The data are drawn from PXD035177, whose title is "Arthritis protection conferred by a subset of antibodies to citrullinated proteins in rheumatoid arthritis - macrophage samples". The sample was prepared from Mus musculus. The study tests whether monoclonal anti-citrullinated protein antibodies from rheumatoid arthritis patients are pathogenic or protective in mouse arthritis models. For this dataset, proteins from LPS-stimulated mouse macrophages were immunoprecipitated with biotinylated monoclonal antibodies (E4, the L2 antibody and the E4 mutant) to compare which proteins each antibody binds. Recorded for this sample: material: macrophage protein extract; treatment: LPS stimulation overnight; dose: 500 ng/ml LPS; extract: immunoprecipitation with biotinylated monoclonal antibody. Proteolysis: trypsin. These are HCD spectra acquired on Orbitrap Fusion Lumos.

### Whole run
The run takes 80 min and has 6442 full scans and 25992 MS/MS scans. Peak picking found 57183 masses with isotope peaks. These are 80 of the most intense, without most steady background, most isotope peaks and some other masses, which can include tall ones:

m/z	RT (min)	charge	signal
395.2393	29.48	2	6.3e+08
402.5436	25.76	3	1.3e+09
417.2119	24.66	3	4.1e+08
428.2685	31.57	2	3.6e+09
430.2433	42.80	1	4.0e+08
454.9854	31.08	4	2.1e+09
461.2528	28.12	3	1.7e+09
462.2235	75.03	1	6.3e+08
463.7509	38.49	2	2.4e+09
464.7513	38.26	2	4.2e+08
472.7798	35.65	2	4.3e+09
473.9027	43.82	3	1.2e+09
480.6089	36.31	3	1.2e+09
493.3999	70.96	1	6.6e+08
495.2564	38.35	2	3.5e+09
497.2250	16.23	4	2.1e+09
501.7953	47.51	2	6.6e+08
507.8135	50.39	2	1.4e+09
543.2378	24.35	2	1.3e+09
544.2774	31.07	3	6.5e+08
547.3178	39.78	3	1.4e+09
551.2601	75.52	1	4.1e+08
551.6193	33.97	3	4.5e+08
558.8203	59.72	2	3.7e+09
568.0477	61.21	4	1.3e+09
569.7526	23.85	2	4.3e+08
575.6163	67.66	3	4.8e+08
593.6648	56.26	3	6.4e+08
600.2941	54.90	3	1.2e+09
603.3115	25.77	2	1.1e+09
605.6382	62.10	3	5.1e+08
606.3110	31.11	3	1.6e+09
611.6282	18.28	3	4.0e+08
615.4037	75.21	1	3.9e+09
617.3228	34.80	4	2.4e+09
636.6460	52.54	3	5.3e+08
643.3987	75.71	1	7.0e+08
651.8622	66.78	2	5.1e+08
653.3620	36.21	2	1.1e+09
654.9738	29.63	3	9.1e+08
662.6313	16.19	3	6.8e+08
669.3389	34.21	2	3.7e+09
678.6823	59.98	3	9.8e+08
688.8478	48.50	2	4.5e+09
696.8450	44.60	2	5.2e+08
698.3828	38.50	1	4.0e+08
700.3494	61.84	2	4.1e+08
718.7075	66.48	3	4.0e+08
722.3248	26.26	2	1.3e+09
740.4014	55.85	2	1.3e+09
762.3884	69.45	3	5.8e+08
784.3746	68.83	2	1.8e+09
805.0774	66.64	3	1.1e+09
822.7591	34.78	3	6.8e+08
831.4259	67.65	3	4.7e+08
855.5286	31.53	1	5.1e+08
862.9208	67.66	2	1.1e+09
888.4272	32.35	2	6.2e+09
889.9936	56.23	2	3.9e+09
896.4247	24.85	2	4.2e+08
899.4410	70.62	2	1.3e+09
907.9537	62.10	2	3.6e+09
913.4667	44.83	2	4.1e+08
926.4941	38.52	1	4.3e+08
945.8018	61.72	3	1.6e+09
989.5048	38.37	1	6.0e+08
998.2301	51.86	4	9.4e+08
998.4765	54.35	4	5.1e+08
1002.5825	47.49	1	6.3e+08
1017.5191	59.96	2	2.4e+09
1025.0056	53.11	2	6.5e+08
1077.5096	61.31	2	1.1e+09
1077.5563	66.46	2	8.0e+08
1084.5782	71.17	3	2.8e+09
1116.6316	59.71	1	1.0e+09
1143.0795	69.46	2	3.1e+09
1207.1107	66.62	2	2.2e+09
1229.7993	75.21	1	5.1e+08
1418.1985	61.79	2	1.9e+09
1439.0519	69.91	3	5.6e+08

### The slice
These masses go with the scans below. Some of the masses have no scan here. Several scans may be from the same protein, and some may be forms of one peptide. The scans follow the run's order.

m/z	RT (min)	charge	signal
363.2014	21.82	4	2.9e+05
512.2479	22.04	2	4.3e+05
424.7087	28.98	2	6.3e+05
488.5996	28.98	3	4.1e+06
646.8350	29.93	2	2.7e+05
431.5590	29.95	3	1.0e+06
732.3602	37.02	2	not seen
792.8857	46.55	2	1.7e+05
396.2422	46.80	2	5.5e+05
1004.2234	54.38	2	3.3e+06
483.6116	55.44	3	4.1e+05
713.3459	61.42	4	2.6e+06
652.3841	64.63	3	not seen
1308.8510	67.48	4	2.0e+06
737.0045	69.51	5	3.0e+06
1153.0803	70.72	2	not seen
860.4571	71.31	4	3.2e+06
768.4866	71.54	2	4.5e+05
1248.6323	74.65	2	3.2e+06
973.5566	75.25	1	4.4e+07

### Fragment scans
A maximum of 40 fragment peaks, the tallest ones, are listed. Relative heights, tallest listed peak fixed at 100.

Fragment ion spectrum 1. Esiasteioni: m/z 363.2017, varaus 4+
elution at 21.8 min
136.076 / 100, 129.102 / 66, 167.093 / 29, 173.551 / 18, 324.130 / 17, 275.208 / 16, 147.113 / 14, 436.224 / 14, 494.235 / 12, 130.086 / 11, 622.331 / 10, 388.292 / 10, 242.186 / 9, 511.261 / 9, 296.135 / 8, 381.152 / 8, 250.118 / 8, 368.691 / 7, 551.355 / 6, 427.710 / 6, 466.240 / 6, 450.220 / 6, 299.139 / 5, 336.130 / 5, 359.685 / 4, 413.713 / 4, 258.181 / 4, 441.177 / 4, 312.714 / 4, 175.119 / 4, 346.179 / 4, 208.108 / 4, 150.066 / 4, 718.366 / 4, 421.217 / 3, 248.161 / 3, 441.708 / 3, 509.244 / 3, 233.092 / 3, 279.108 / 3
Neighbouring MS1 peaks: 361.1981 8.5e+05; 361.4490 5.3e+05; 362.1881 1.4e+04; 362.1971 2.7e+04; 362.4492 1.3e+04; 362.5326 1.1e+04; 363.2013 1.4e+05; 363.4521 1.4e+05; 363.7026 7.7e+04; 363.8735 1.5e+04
Best match: [Carbamidomethyl]-HEGLKNYYLKK
How sure: tentative
Other contenders: H[Carbamidomethyl]EGLKNYYLKK - speculative; HE[Carbamidomethyl]GLKNYYLKK - speculative
Peak annotations (first sequence):
mz,ion
129.10,y1-18
130.09,y1-17
136.08,immonium Y
147.11,y1
167.09,a1
242.19,LK internal
258.18,y2-17
275.21,y2
296.14,a2
324.13,b2
359.69,b6-18^2
368.69,b6^2
381.15,b3
388.29,y3
441.18,NYY internal
441.71,b7-17^2
450.22,b7^2
466.24,a4
494.24,b4
551.36,y4
622.33,b5
718.37,b6-18

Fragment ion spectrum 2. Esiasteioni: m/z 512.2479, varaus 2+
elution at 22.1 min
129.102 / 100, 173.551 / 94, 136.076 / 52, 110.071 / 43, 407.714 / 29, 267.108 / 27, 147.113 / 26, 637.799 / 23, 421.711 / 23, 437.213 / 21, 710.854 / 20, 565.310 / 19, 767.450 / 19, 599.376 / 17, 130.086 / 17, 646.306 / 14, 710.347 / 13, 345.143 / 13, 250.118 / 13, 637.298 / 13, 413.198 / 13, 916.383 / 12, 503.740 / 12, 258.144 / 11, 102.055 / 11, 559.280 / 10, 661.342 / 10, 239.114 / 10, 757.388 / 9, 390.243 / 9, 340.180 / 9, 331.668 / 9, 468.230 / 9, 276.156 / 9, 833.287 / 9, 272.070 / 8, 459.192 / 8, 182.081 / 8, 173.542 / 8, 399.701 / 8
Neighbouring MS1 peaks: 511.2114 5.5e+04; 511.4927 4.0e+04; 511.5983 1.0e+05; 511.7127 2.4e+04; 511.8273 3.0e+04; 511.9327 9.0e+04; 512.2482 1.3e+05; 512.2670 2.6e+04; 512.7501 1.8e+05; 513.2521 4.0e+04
Best match: HEGLKNYY
How sure: firm
Other contenders: n/a
Peak annotations:
mz,ion
102.06,immonium E
110.07,immonium H
136.08,immonium Y
182.08,y1
239.11,a2
267.11,b2
331.67,b6-17^2
340.18,b6^2
345.14,y2
413.20,b7-17^2
421.71,b7^2
437.21,b4
459.19,y3
503.74,precursor-17^2
565.31,b5
661.34,b6-18
757.39,y6

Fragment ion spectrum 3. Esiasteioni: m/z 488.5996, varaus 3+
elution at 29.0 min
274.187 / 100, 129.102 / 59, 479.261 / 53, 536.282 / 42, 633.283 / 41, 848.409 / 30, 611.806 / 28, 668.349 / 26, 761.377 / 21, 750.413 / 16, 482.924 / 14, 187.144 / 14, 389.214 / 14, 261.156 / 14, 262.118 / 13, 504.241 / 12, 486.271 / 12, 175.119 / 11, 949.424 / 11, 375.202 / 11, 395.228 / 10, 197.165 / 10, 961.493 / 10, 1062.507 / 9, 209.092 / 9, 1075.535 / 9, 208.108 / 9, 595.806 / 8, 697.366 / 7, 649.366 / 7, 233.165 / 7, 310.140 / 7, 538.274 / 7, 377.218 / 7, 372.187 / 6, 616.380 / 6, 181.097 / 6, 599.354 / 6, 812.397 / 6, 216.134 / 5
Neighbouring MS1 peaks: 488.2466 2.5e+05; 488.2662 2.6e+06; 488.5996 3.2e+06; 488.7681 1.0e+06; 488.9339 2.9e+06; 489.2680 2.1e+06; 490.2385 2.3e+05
Best match: KLFNLSKEDDVR
How sure: firm
Other contenders: n/a
Peak annotations:
mz,ion
175.12,y1
216.13,SK internal
262.12,FN internal
274.19,y2
372.19,y3-17
375.20,LFN internal
389.21,y3
482.92,precursor-17^3
486.27,b4-17
504.24,y4
538.27,y9^2
595.81,b10^2
599.35,b5-17
611.81,y10^2
616.38,b5
633.28,y5
668.35,y11^2
761.38,y6
848.41,y7
961.49,y8
1075.54,y9

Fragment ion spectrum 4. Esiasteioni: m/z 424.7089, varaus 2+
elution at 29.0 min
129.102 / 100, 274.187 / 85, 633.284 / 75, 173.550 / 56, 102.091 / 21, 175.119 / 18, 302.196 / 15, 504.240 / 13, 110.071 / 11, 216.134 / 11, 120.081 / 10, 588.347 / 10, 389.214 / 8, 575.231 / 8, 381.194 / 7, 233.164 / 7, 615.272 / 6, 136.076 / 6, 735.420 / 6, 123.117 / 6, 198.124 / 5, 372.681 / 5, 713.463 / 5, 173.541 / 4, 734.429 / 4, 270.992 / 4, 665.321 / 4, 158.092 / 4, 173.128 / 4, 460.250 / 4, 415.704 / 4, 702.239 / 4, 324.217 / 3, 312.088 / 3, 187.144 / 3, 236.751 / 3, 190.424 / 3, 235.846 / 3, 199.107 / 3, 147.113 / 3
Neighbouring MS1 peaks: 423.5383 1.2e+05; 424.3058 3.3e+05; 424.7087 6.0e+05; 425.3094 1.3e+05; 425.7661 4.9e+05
Relative to scan 3, the neutral mass is about 615.37 Da lighter. The peaks in common include scan 3's y1, y2, y3, y4 and y5.
Best match: SKEDDVR
How sure: firm
Other contenders: n/a
Peak annotations:
mz,ion
158.09,y1-17
175.12,y1
198.12,b2-18
199.11,b2-17
216.13,b2
274.19,y2
372.68,y6-17^2
381.19,y6^2
389.21,y3
415.70,precursor-18^2
504.24,y4
575.23,b5
615.27,y5-18
633.28,y5

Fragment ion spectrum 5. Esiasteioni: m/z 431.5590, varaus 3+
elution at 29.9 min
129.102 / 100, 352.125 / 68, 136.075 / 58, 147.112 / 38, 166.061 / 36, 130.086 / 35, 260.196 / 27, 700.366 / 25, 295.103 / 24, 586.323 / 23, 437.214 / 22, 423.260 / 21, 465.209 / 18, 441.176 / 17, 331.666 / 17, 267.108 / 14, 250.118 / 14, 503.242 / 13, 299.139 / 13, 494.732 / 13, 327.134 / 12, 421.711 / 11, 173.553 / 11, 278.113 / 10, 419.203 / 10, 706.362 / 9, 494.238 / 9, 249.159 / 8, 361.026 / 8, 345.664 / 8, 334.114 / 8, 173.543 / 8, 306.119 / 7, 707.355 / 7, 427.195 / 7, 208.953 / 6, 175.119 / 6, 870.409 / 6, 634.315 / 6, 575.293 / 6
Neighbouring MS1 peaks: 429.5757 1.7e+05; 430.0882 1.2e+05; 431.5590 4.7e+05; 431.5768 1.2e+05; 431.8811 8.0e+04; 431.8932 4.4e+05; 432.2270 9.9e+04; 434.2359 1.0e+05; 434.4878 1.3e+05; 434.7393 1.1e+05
Best match: [Formyl]-HEGLKNYYLK
How sure: good
Other contenders: n/a
Peak annotations:
mz,ion
129.10,y1-18
130.09,y1-17
136.08,immonium Y
147.11,y1
166.06,b1
250.12,NY-28 internal
260.20,y2
267.11,a2
278.11,NY internal
295.10,b2
299.14,YY-28 internal
327.13,YY internal
334.11,b3-18
345.66,b6-17^2
352.13,b3
423.26,y3
427.20,b7-17^2
437.21,a4
441.18,NYY internal
465.21,b4
575.29,b5-18
586.32,y4
700.37,y5
870.41,b7

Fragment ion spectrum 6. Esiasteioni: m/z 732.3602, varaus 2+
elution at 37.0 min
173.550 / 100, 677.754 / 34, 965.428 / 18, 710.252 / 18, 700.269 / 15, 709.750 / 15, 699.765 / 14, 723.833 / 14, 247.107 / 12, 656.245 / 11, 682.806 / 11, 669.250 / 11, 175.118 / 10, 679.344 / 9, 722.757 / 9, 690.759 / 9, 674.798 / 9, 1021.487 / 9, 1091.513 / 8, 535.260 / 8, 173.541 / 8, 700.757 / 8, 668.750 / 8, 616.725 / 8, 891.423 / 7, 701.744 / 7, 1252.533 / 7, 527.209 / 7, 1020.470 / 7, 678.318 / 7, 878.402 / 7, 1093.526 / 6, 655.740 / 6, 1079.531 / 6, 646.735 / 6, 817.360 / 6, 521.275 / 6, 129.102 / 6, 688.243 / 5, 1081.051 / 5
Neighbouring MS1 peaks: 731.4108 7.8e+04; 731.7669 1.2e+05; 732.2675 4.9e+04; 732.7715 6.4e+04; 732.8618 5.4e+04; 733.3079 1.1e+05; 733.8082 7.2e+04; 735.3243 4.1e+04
Best match: LTGNLSAETIC[Carbamidomethyl]ER
How sure: good
Other contenders: n/a
Peak annotations:
mz,ion
175.12,y1
678.32,y5
878.40,y7
965.43,y8

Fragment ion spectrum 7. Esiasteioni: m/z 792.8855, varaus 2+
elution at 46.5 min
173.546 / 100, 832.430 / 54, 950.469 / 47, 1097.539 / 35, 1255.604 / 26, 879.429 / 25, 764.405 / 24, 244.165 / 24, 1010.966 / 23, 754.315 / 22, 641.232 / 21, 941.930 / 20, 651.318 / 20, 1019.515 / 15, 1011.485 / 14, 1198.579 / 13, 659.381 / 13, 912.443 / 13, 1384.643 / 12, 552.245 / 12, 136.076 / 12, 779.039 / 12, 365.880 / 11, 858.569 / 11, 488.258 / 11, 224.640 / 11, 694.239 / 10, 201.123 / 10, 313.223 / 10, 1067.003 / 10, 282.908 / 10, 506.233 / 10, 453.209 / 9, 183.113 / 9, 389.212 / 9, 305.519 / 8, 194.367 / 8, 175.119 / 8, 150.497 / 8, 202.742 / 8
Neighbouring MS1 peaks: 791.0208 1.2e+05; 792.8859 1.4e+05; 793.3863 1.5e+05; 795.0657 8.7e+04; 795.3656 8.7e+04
Best match: ISEGTFADIYQGQR
How sure: firm
Other contenders: n/a
Peak annotations:
mz,ion
136.08,immonium Y
175.12,y1
183.11,b2-18
201.12,b2
488.26,y4
651.32,y5
764.41,y6
879.43,y7
950.47,y8
1097.54,y9
1198.58,y10
1255.60,y11
1384.64,y12

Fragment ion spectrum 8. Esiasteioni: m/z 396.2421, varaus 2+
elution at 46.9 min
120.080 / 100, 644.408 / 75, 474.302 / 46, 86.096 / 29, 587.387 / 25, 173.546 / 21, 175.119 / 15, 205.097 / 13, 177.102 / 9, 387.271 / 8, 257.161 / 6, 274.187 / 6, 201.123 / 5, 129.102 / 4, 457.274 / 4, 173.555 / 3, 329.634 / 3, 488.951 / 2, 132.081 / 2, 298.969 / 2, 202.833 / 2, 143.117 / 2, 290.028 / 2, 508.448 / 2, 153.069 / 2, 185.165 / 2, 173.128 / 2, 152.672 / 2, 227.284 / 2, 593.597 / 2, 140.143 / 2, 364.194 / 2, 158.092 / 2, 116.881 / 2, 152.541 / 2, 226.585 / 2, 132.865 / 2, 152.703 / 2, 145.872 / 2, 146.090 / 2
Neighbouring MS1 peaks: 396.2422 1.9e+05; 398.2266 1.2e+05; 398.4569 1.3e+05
Best match: FGLLVSR
How sure: good
Other contenders: FGLLSVR - speculative
Peak annotations (first sequence):
mz,ion
86.10,immonium L/I
120.08,immonium F
158.09,y1-17
175.12,y1
177.10,a2
205.10,b2
457.27,y4-17
474.30,y4
587.39,y5
644.41,y6

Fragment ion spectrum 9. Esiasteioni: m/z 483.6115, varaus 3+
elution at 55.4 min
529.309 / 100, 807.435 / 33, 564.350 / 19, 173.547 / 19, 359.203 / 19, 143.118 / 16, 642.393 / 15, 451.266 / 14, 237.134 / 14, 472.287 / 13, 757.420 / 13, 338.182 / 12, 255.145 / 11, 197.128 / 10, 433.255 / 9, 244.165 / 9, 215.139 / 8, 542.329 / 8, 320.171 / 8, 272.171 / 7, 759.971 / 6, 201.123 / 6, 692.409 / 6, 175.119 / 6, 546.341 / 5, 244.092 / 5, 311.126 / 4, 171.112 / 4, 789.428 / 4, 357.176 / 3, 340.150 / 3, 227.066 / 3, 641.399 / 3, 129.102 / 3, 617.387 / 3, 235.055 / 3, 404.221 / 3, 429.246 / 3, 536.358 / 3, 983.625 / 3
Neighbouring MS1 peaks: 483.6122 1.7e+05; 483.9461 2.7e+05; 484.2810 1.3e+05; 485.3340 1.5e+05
Best match: VHTILQDLGLSPR
How sure: firm
Other contenders: n/a
Peak annotations:
mz,ion
143.12,LG-28 internal
171.11,LG internal
175.12,y1
197.13,TI-18 internal
201.12,LS internal
215.14,TI internal
237.13,b2
244.09,QD internal
255.15,y2-17
272.17,y2
320.17,b3-18
338.18,b3
357.18,LQD internal
359.20,y3
404.22,b7^2
433.26,b4-18
451.27,b4
472.29,y4
529.31,y5
536.36,a5
546.34,b5-18
564.35,b5
642.39,y6
692.41,b6
757.42,y7
789.43,b7-18
807.44,b7

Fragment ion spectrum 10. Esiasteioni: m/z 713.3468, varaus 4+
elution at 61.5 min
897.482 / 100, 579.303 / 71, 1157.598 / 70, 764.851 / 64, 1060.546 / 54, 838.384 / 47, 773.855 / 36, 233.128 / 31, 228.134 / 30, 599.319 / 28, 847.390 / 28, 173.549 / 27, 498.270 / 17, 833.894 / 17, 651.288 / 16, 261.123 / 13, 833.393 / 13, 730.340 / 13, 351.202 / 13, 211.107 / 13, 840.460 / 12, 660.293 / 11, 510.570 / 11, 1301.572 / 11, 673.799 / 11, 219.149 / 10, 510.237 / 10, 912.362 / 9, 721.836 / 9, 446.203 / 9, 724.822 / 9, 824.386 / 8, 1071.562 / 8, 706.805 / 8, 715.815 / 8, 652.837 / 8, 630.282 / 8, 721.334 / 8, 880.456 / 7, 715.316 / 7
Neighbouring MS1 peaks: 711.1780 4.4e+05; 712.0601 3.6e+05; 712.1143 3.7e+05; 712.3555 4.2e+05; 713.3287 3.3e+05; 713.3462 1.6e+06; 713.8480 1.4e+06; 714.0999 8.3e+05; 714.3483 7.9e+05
Best match: VQGGC[Carbamidomethyl]DGTHPHLSLSFPYGQLTFGFK
How sure: firm
Other contenders: n/a
Peak annotations:
mz,ion
211.11,b2-17
228.13,b2
233.13,PY-28 internal
261.12,PY internal
351.20,y3
446.20,PYGQ internal
498.27,y4
579.30,y10^2
599.32,y5
630.28,b12^2
652.84,y11^2
673.80,b13^2
721.33,b14-18^2
721.84,b14-18^2 isotope
730.34,b14^2
764.85,b15-18^2
773.86,b15^2
838.38,b16-18^2
840.46,y7
847.39,b16^2
880.46,y8-17
897.48,y8
912.36,b9
1060.55,y9
1157.60,y10

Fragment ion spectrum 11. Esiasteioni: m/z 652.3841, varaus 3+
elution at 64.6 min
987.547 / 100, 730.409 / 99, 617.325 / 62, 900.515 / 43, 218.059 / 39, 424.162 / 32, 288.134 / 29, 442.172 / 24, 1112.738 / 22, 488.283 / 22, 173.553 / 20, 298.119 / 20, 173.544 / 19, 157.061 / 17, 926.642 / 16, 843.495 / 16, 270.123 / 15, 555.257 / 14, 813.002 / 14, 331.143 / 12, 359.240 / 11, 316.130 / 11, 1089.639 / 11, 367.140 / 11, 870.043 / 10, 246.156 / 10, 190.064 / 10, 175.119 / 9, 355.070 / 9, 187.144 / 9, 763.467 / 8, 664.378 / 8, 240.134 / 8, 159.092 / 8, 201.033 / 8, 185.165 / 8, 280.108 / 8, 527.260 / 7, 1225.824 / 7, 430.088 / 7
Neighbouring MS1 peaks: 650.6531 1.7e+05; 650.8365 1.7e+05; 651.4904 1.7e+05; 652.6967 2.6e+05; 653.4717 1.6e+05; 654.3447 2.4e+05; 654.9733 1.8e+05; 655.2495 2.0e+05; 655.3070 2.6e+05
Best match: GC[Carbamidomethyl]IVDANLSVLNLVIVKK
How sure: good
Other contenders: n/a
Peak annotations:
mz,ion
190.06,a2
218.06,b2
331.14,b3
763.47,y14^2
813.00,y15^2
926.64,y8
1112.74,y10
1225.82,y11
Likely interfering peptide: EWSGLLEELAR (2+, m/z 651.84): y1 175.12, y2 246.16, b2 316.13, y3 359.24, y4 488.28, y5 617.33, y6 730.41, y7 843.50, y8 900.52, y9 987.55

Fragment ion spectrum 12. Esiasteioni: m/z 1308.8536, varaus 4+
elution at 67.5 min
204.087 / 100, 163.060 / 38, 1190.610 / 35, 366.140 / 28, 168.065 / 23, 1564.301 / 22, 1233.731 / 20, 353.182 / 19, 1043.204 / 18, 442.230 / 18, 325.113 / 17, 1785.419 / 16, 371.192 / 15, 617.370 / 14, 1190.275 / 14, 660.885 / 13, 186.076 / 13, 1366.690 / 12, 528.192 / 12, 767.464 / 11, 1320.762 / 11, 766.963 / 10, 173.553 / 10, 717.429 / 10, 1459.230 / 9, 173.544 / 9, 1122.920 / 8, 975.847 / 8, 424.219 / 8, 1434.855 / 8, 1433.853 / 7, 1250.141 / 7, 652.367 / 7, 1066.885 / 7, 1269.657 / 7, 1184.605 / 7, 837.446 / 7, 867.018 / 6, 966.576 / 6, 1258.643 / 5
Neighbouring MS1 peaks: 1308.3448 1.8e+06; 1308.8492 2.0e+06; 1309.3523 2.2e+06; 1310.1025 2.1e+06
Best match: unassigned

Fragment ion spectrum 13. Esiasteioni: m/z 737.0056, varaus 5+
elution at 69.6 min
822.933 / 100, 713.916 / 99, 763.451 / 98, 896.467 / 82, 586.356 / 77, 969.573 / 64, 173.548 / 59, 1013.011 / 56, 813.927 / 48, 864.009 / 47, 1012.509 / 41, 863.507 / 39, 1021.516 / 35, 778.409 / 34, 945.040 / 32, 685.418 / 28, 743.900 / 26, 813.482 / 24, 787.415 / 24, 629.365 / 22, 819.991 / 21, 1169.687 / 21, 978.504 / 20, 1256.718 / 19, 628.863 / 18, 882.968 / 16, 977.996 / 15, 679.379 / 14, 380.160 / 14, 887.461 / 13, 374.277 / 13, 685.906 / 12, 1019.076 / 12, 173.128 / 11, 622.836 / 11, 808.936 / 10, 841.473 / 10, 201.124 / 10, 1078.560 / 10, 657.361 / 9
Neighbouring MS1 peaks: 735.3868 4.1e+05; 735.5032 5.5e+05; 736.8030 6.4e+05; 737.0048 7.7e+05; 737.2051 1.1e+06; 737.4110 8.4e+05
Best match: LKASLDRPFTDLESAFYSIVGLSSLGVQVPDVKK via the M+1 peak
How sure: firm
Other contenders: n/a
Peak annotations:
mz,ion
173.13,SL-28 internal
201.12,SL internal
374.28,y3
586.36,y5
622.84,b11^2
628.86,y12^2
629.37,y12^2 isotope
679.38,b12^2
685.42,y6
713.92,y14^2
743.90,b13^2
763.45,y15^2
778.41,b14-18^2
787.42,b14^2
813.48,y7
813.93,b15-18^2
819.99,y16^2
822.93,b15^2
863.51,y17^2
864.01,y17^2 isotope
887.46,b16-18^2
896.47,b16^2
945.04,y18^2
969.57,y9
978.00,b17^2
978.50,b17^2 isotope
1012.51,b18-18^2
1013.01,b18-17^2
1021.52,b18^2
1169.69,y11
1256.72,y12

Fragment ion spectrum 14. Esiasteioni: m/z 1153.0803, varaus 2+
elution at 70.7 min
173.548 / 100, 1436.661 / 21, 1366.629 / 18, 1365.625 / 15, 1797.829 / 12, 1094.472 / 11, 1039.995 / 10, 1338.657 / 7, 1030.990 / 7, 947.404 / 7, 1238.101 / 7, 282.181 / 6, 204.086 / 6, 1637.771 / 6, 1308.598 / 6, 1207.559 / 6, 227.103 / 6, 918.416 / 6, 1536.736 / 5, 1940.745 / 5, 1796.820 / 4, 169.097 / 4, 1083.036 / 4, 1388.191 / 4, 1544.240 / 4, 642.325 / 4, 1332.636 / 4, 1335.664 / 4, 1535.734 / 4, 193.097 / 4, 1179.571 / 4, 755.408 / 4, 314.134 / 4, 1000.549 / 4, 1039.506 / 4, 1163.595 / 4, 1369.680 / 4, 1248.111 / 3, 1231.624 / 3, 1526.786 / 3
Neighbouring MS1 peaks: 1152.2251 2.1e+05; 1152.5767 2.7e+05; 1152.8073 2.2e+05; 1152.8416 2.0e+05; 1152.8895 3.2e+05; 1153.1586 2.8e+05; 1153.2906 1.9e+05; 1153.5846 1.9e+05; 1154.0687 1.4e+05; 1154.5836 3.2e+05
Best match: LLPALC[Carbamidomethyl]TVAGTIFSC[Carbamidomethyl]TNYFR via the M+1 peak
How sure: good
Other contenders: n/a
Peak annotations:
mz,ion
282.18,LPA internal
642.33,PALC[Carbamidomethyl]TV internal
947.40,y7
1030.99,y18-17^2
1039.51,y18^2
1094.47,y8
1207.56,y9
1308.60,y10
1365.63,y11
1366.63,y11 isotope
1436.66,y12
1535.73,y13
1536.74,y13 isotope
1796.82,y15
1797.83,y15 isotope

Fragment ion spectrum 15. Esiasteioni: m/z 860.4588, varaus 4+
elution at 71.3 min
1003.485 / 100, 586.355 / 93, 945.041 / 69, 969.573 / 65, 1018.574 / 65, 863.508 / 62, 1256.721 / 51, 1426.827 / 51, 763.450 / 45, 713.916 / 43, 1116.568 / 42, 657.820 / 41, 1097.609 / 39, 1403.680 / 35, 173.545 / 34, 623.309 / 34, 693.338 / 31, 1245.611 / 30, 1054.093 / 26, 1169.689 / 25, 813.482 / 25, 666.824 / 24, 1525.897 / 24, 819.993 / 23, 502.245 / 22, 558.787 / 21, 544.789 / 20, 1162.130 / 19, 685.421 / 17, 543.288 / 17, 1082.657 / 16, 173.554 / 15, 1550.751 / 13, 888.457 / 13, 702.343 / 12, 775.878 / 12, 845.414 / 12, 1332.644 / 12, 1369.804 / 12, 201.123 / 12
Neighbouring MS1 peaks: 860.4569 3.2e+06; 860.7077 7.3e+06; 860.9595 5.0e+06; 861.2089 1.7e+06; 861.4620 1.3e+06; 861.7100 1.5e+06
Best match: ASLDRPFTDLESAFYSIVGLSSLGVQVPDVKK
How sure: firm
Other contenders: n/a
Peak annotations:
mz,ion
201.12,SL internal
502.25,b9^2
543.29,b5
558.79,b10^2
586.36,y5
623.31,b11^2
657.82,b12-18^2
666.82,b12^2
685.42,y6
693.34,b13-18^2
702.34,b13^2
713.92,y14^2
763.45,y15^2
775.88,b14^2
813.48,y7
819.99,y16^2
863.51,y17^2
888.46,b8
945.04,y18^2
969.57,y9
1003.49,b9
1018.57,y19^2
1054.09,y20^2
1082.66,y10
1097.61,y21^2
1116.57,b10
1162.13,y22^2
1169.69,y11
1245.61,b11
1256.72,y12
1332.64,b12
1369.80,y13
1403.68,b13
1426.83,y14
1525.90,y15
1550.75,b14

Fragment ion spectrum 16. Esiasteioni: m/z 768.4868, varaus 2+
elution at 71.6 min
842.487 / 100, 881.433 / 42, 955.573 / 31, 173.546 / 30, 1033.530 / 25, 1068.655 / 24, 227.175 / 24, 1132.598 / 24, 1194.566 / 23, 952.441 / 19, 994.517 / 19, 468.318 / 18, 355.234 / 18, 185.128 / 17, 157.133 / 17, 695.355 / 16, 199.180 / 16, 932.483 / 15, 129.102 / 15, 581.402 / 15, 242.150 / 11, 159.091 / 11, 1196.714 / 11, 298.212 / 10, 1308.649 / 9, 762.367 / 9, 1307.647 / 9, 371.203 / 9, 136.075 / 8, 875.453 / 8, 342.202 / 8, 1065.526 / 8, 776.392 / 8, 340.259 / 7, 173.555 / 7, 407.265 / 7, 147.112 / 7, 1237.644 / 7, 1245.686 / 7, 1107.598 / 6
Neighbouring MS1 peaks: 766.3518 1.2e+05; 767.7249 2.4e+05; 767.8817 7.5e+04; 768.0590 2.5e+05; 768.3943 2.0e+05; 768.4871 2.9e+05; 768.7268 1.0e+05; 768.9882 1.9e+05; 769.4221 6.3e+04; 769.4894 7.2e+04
Best match: ILLQLLPVFNPLR
How sure: good
Other contenders: n/a
Peak annotations:
mz,ion
199.18,a2
227.18,b2
340.26,b3
355.23,LLQ internal
468.32,b4
581.40,b5
842.49,y7
955.57,y8
1068.66,y9
1196.71,y10
Likely interfering peptide: ALILDLYEQIVTGVEYIHSK (3+, m/z 768.75): y1 147.11, b2 185.13, b3 298.21, y3 371.20, y6 776.39, y8 932.48, y9 1033.53, y10 1132.60, y11 1245.69

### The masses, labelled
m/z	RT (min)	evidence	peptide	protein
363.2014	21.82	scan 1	[Carbamidomethyl]-HEGLKNYYLKK (only a guess)	Ighg2b, if the peptide is right
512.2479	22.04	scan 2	HEGLKNYY	Ighg2b
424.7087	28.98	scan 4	SKEDDVR	Rps6
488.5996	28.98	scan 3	KLFNLSKEDDVR	Rps6
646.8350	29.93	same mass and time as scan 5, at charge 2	[Formyl]-HEGLKNYYLK	Ighg2b
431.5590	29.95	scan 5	[Formyl]-HEGLKNYYLK	Ighg2b
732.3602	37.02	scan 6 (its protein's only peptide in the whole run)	LTGNLSAETIC[Carbamidomethyl]ER	Snx20 (rests on one peptide)
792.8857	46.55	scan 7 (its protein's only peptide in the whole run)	ISEGTFADIYQGQR	Irak2 (rests on one peptide)
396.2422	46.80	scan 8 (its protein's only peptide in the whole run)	FGLLVSR	Igdcc3 (rests on one peptide)
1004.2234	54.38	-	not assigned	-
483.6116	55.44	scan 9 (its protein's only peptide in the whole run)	VHTILQDLGLSPR	Hk3 (rests on one peptide)
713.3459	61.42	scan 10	VQGGC[Carbamidomethyl]DGTHPHLSLSFPYGQLTFGFK	Cd68
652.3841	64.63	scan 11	GC[Carbamidomethyl]IVDANLSVLNLVIVKK	Rps6
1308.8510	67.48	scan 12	not assigned	-
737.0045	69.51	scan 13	LKASLDRPFTDLESAFYSIVGLSSLGVQVPDVKK via the M+1 peak	Rpn2
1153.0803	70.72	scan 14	LLPALC[Carbamidomethyl]TVAGTIFSC[Carbamidomethyl]TNYFR via the M+1 peak	Cept1
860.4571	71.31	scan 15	ASLDRPFTDLESAFYSIVGLSSLGVQVPDVKK	Rpn2
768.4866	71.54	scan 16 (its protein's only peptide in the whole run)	ILLQLLPVFNPLR	Oas2 (rests on one peptide)
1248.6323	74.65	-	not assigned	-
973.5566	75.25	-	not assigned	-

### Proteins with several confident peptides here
- Scans 2 and 5: 2 peptides of Immunoglobulin heavy constant gamma 2B (Ighg2b, P01867). These scans cover residues 317-326 of its 404 residues. Scan 1 may belong here too.
- Scans 3, 4 and 11: 3 peptides of Small ribosomal subunit protein eS6 (Rps6, P62754). These scans cover residues 99-116 and 143-154 of its 249 residues.
- Scans 13 and 15: 2 peptides of Dolichyl-diphosphooligosaccharide--protein glycosyltransferase subunit 2 (Rpn2, Q9DBG6). These scans cover residues 37-70 of its 631 residues.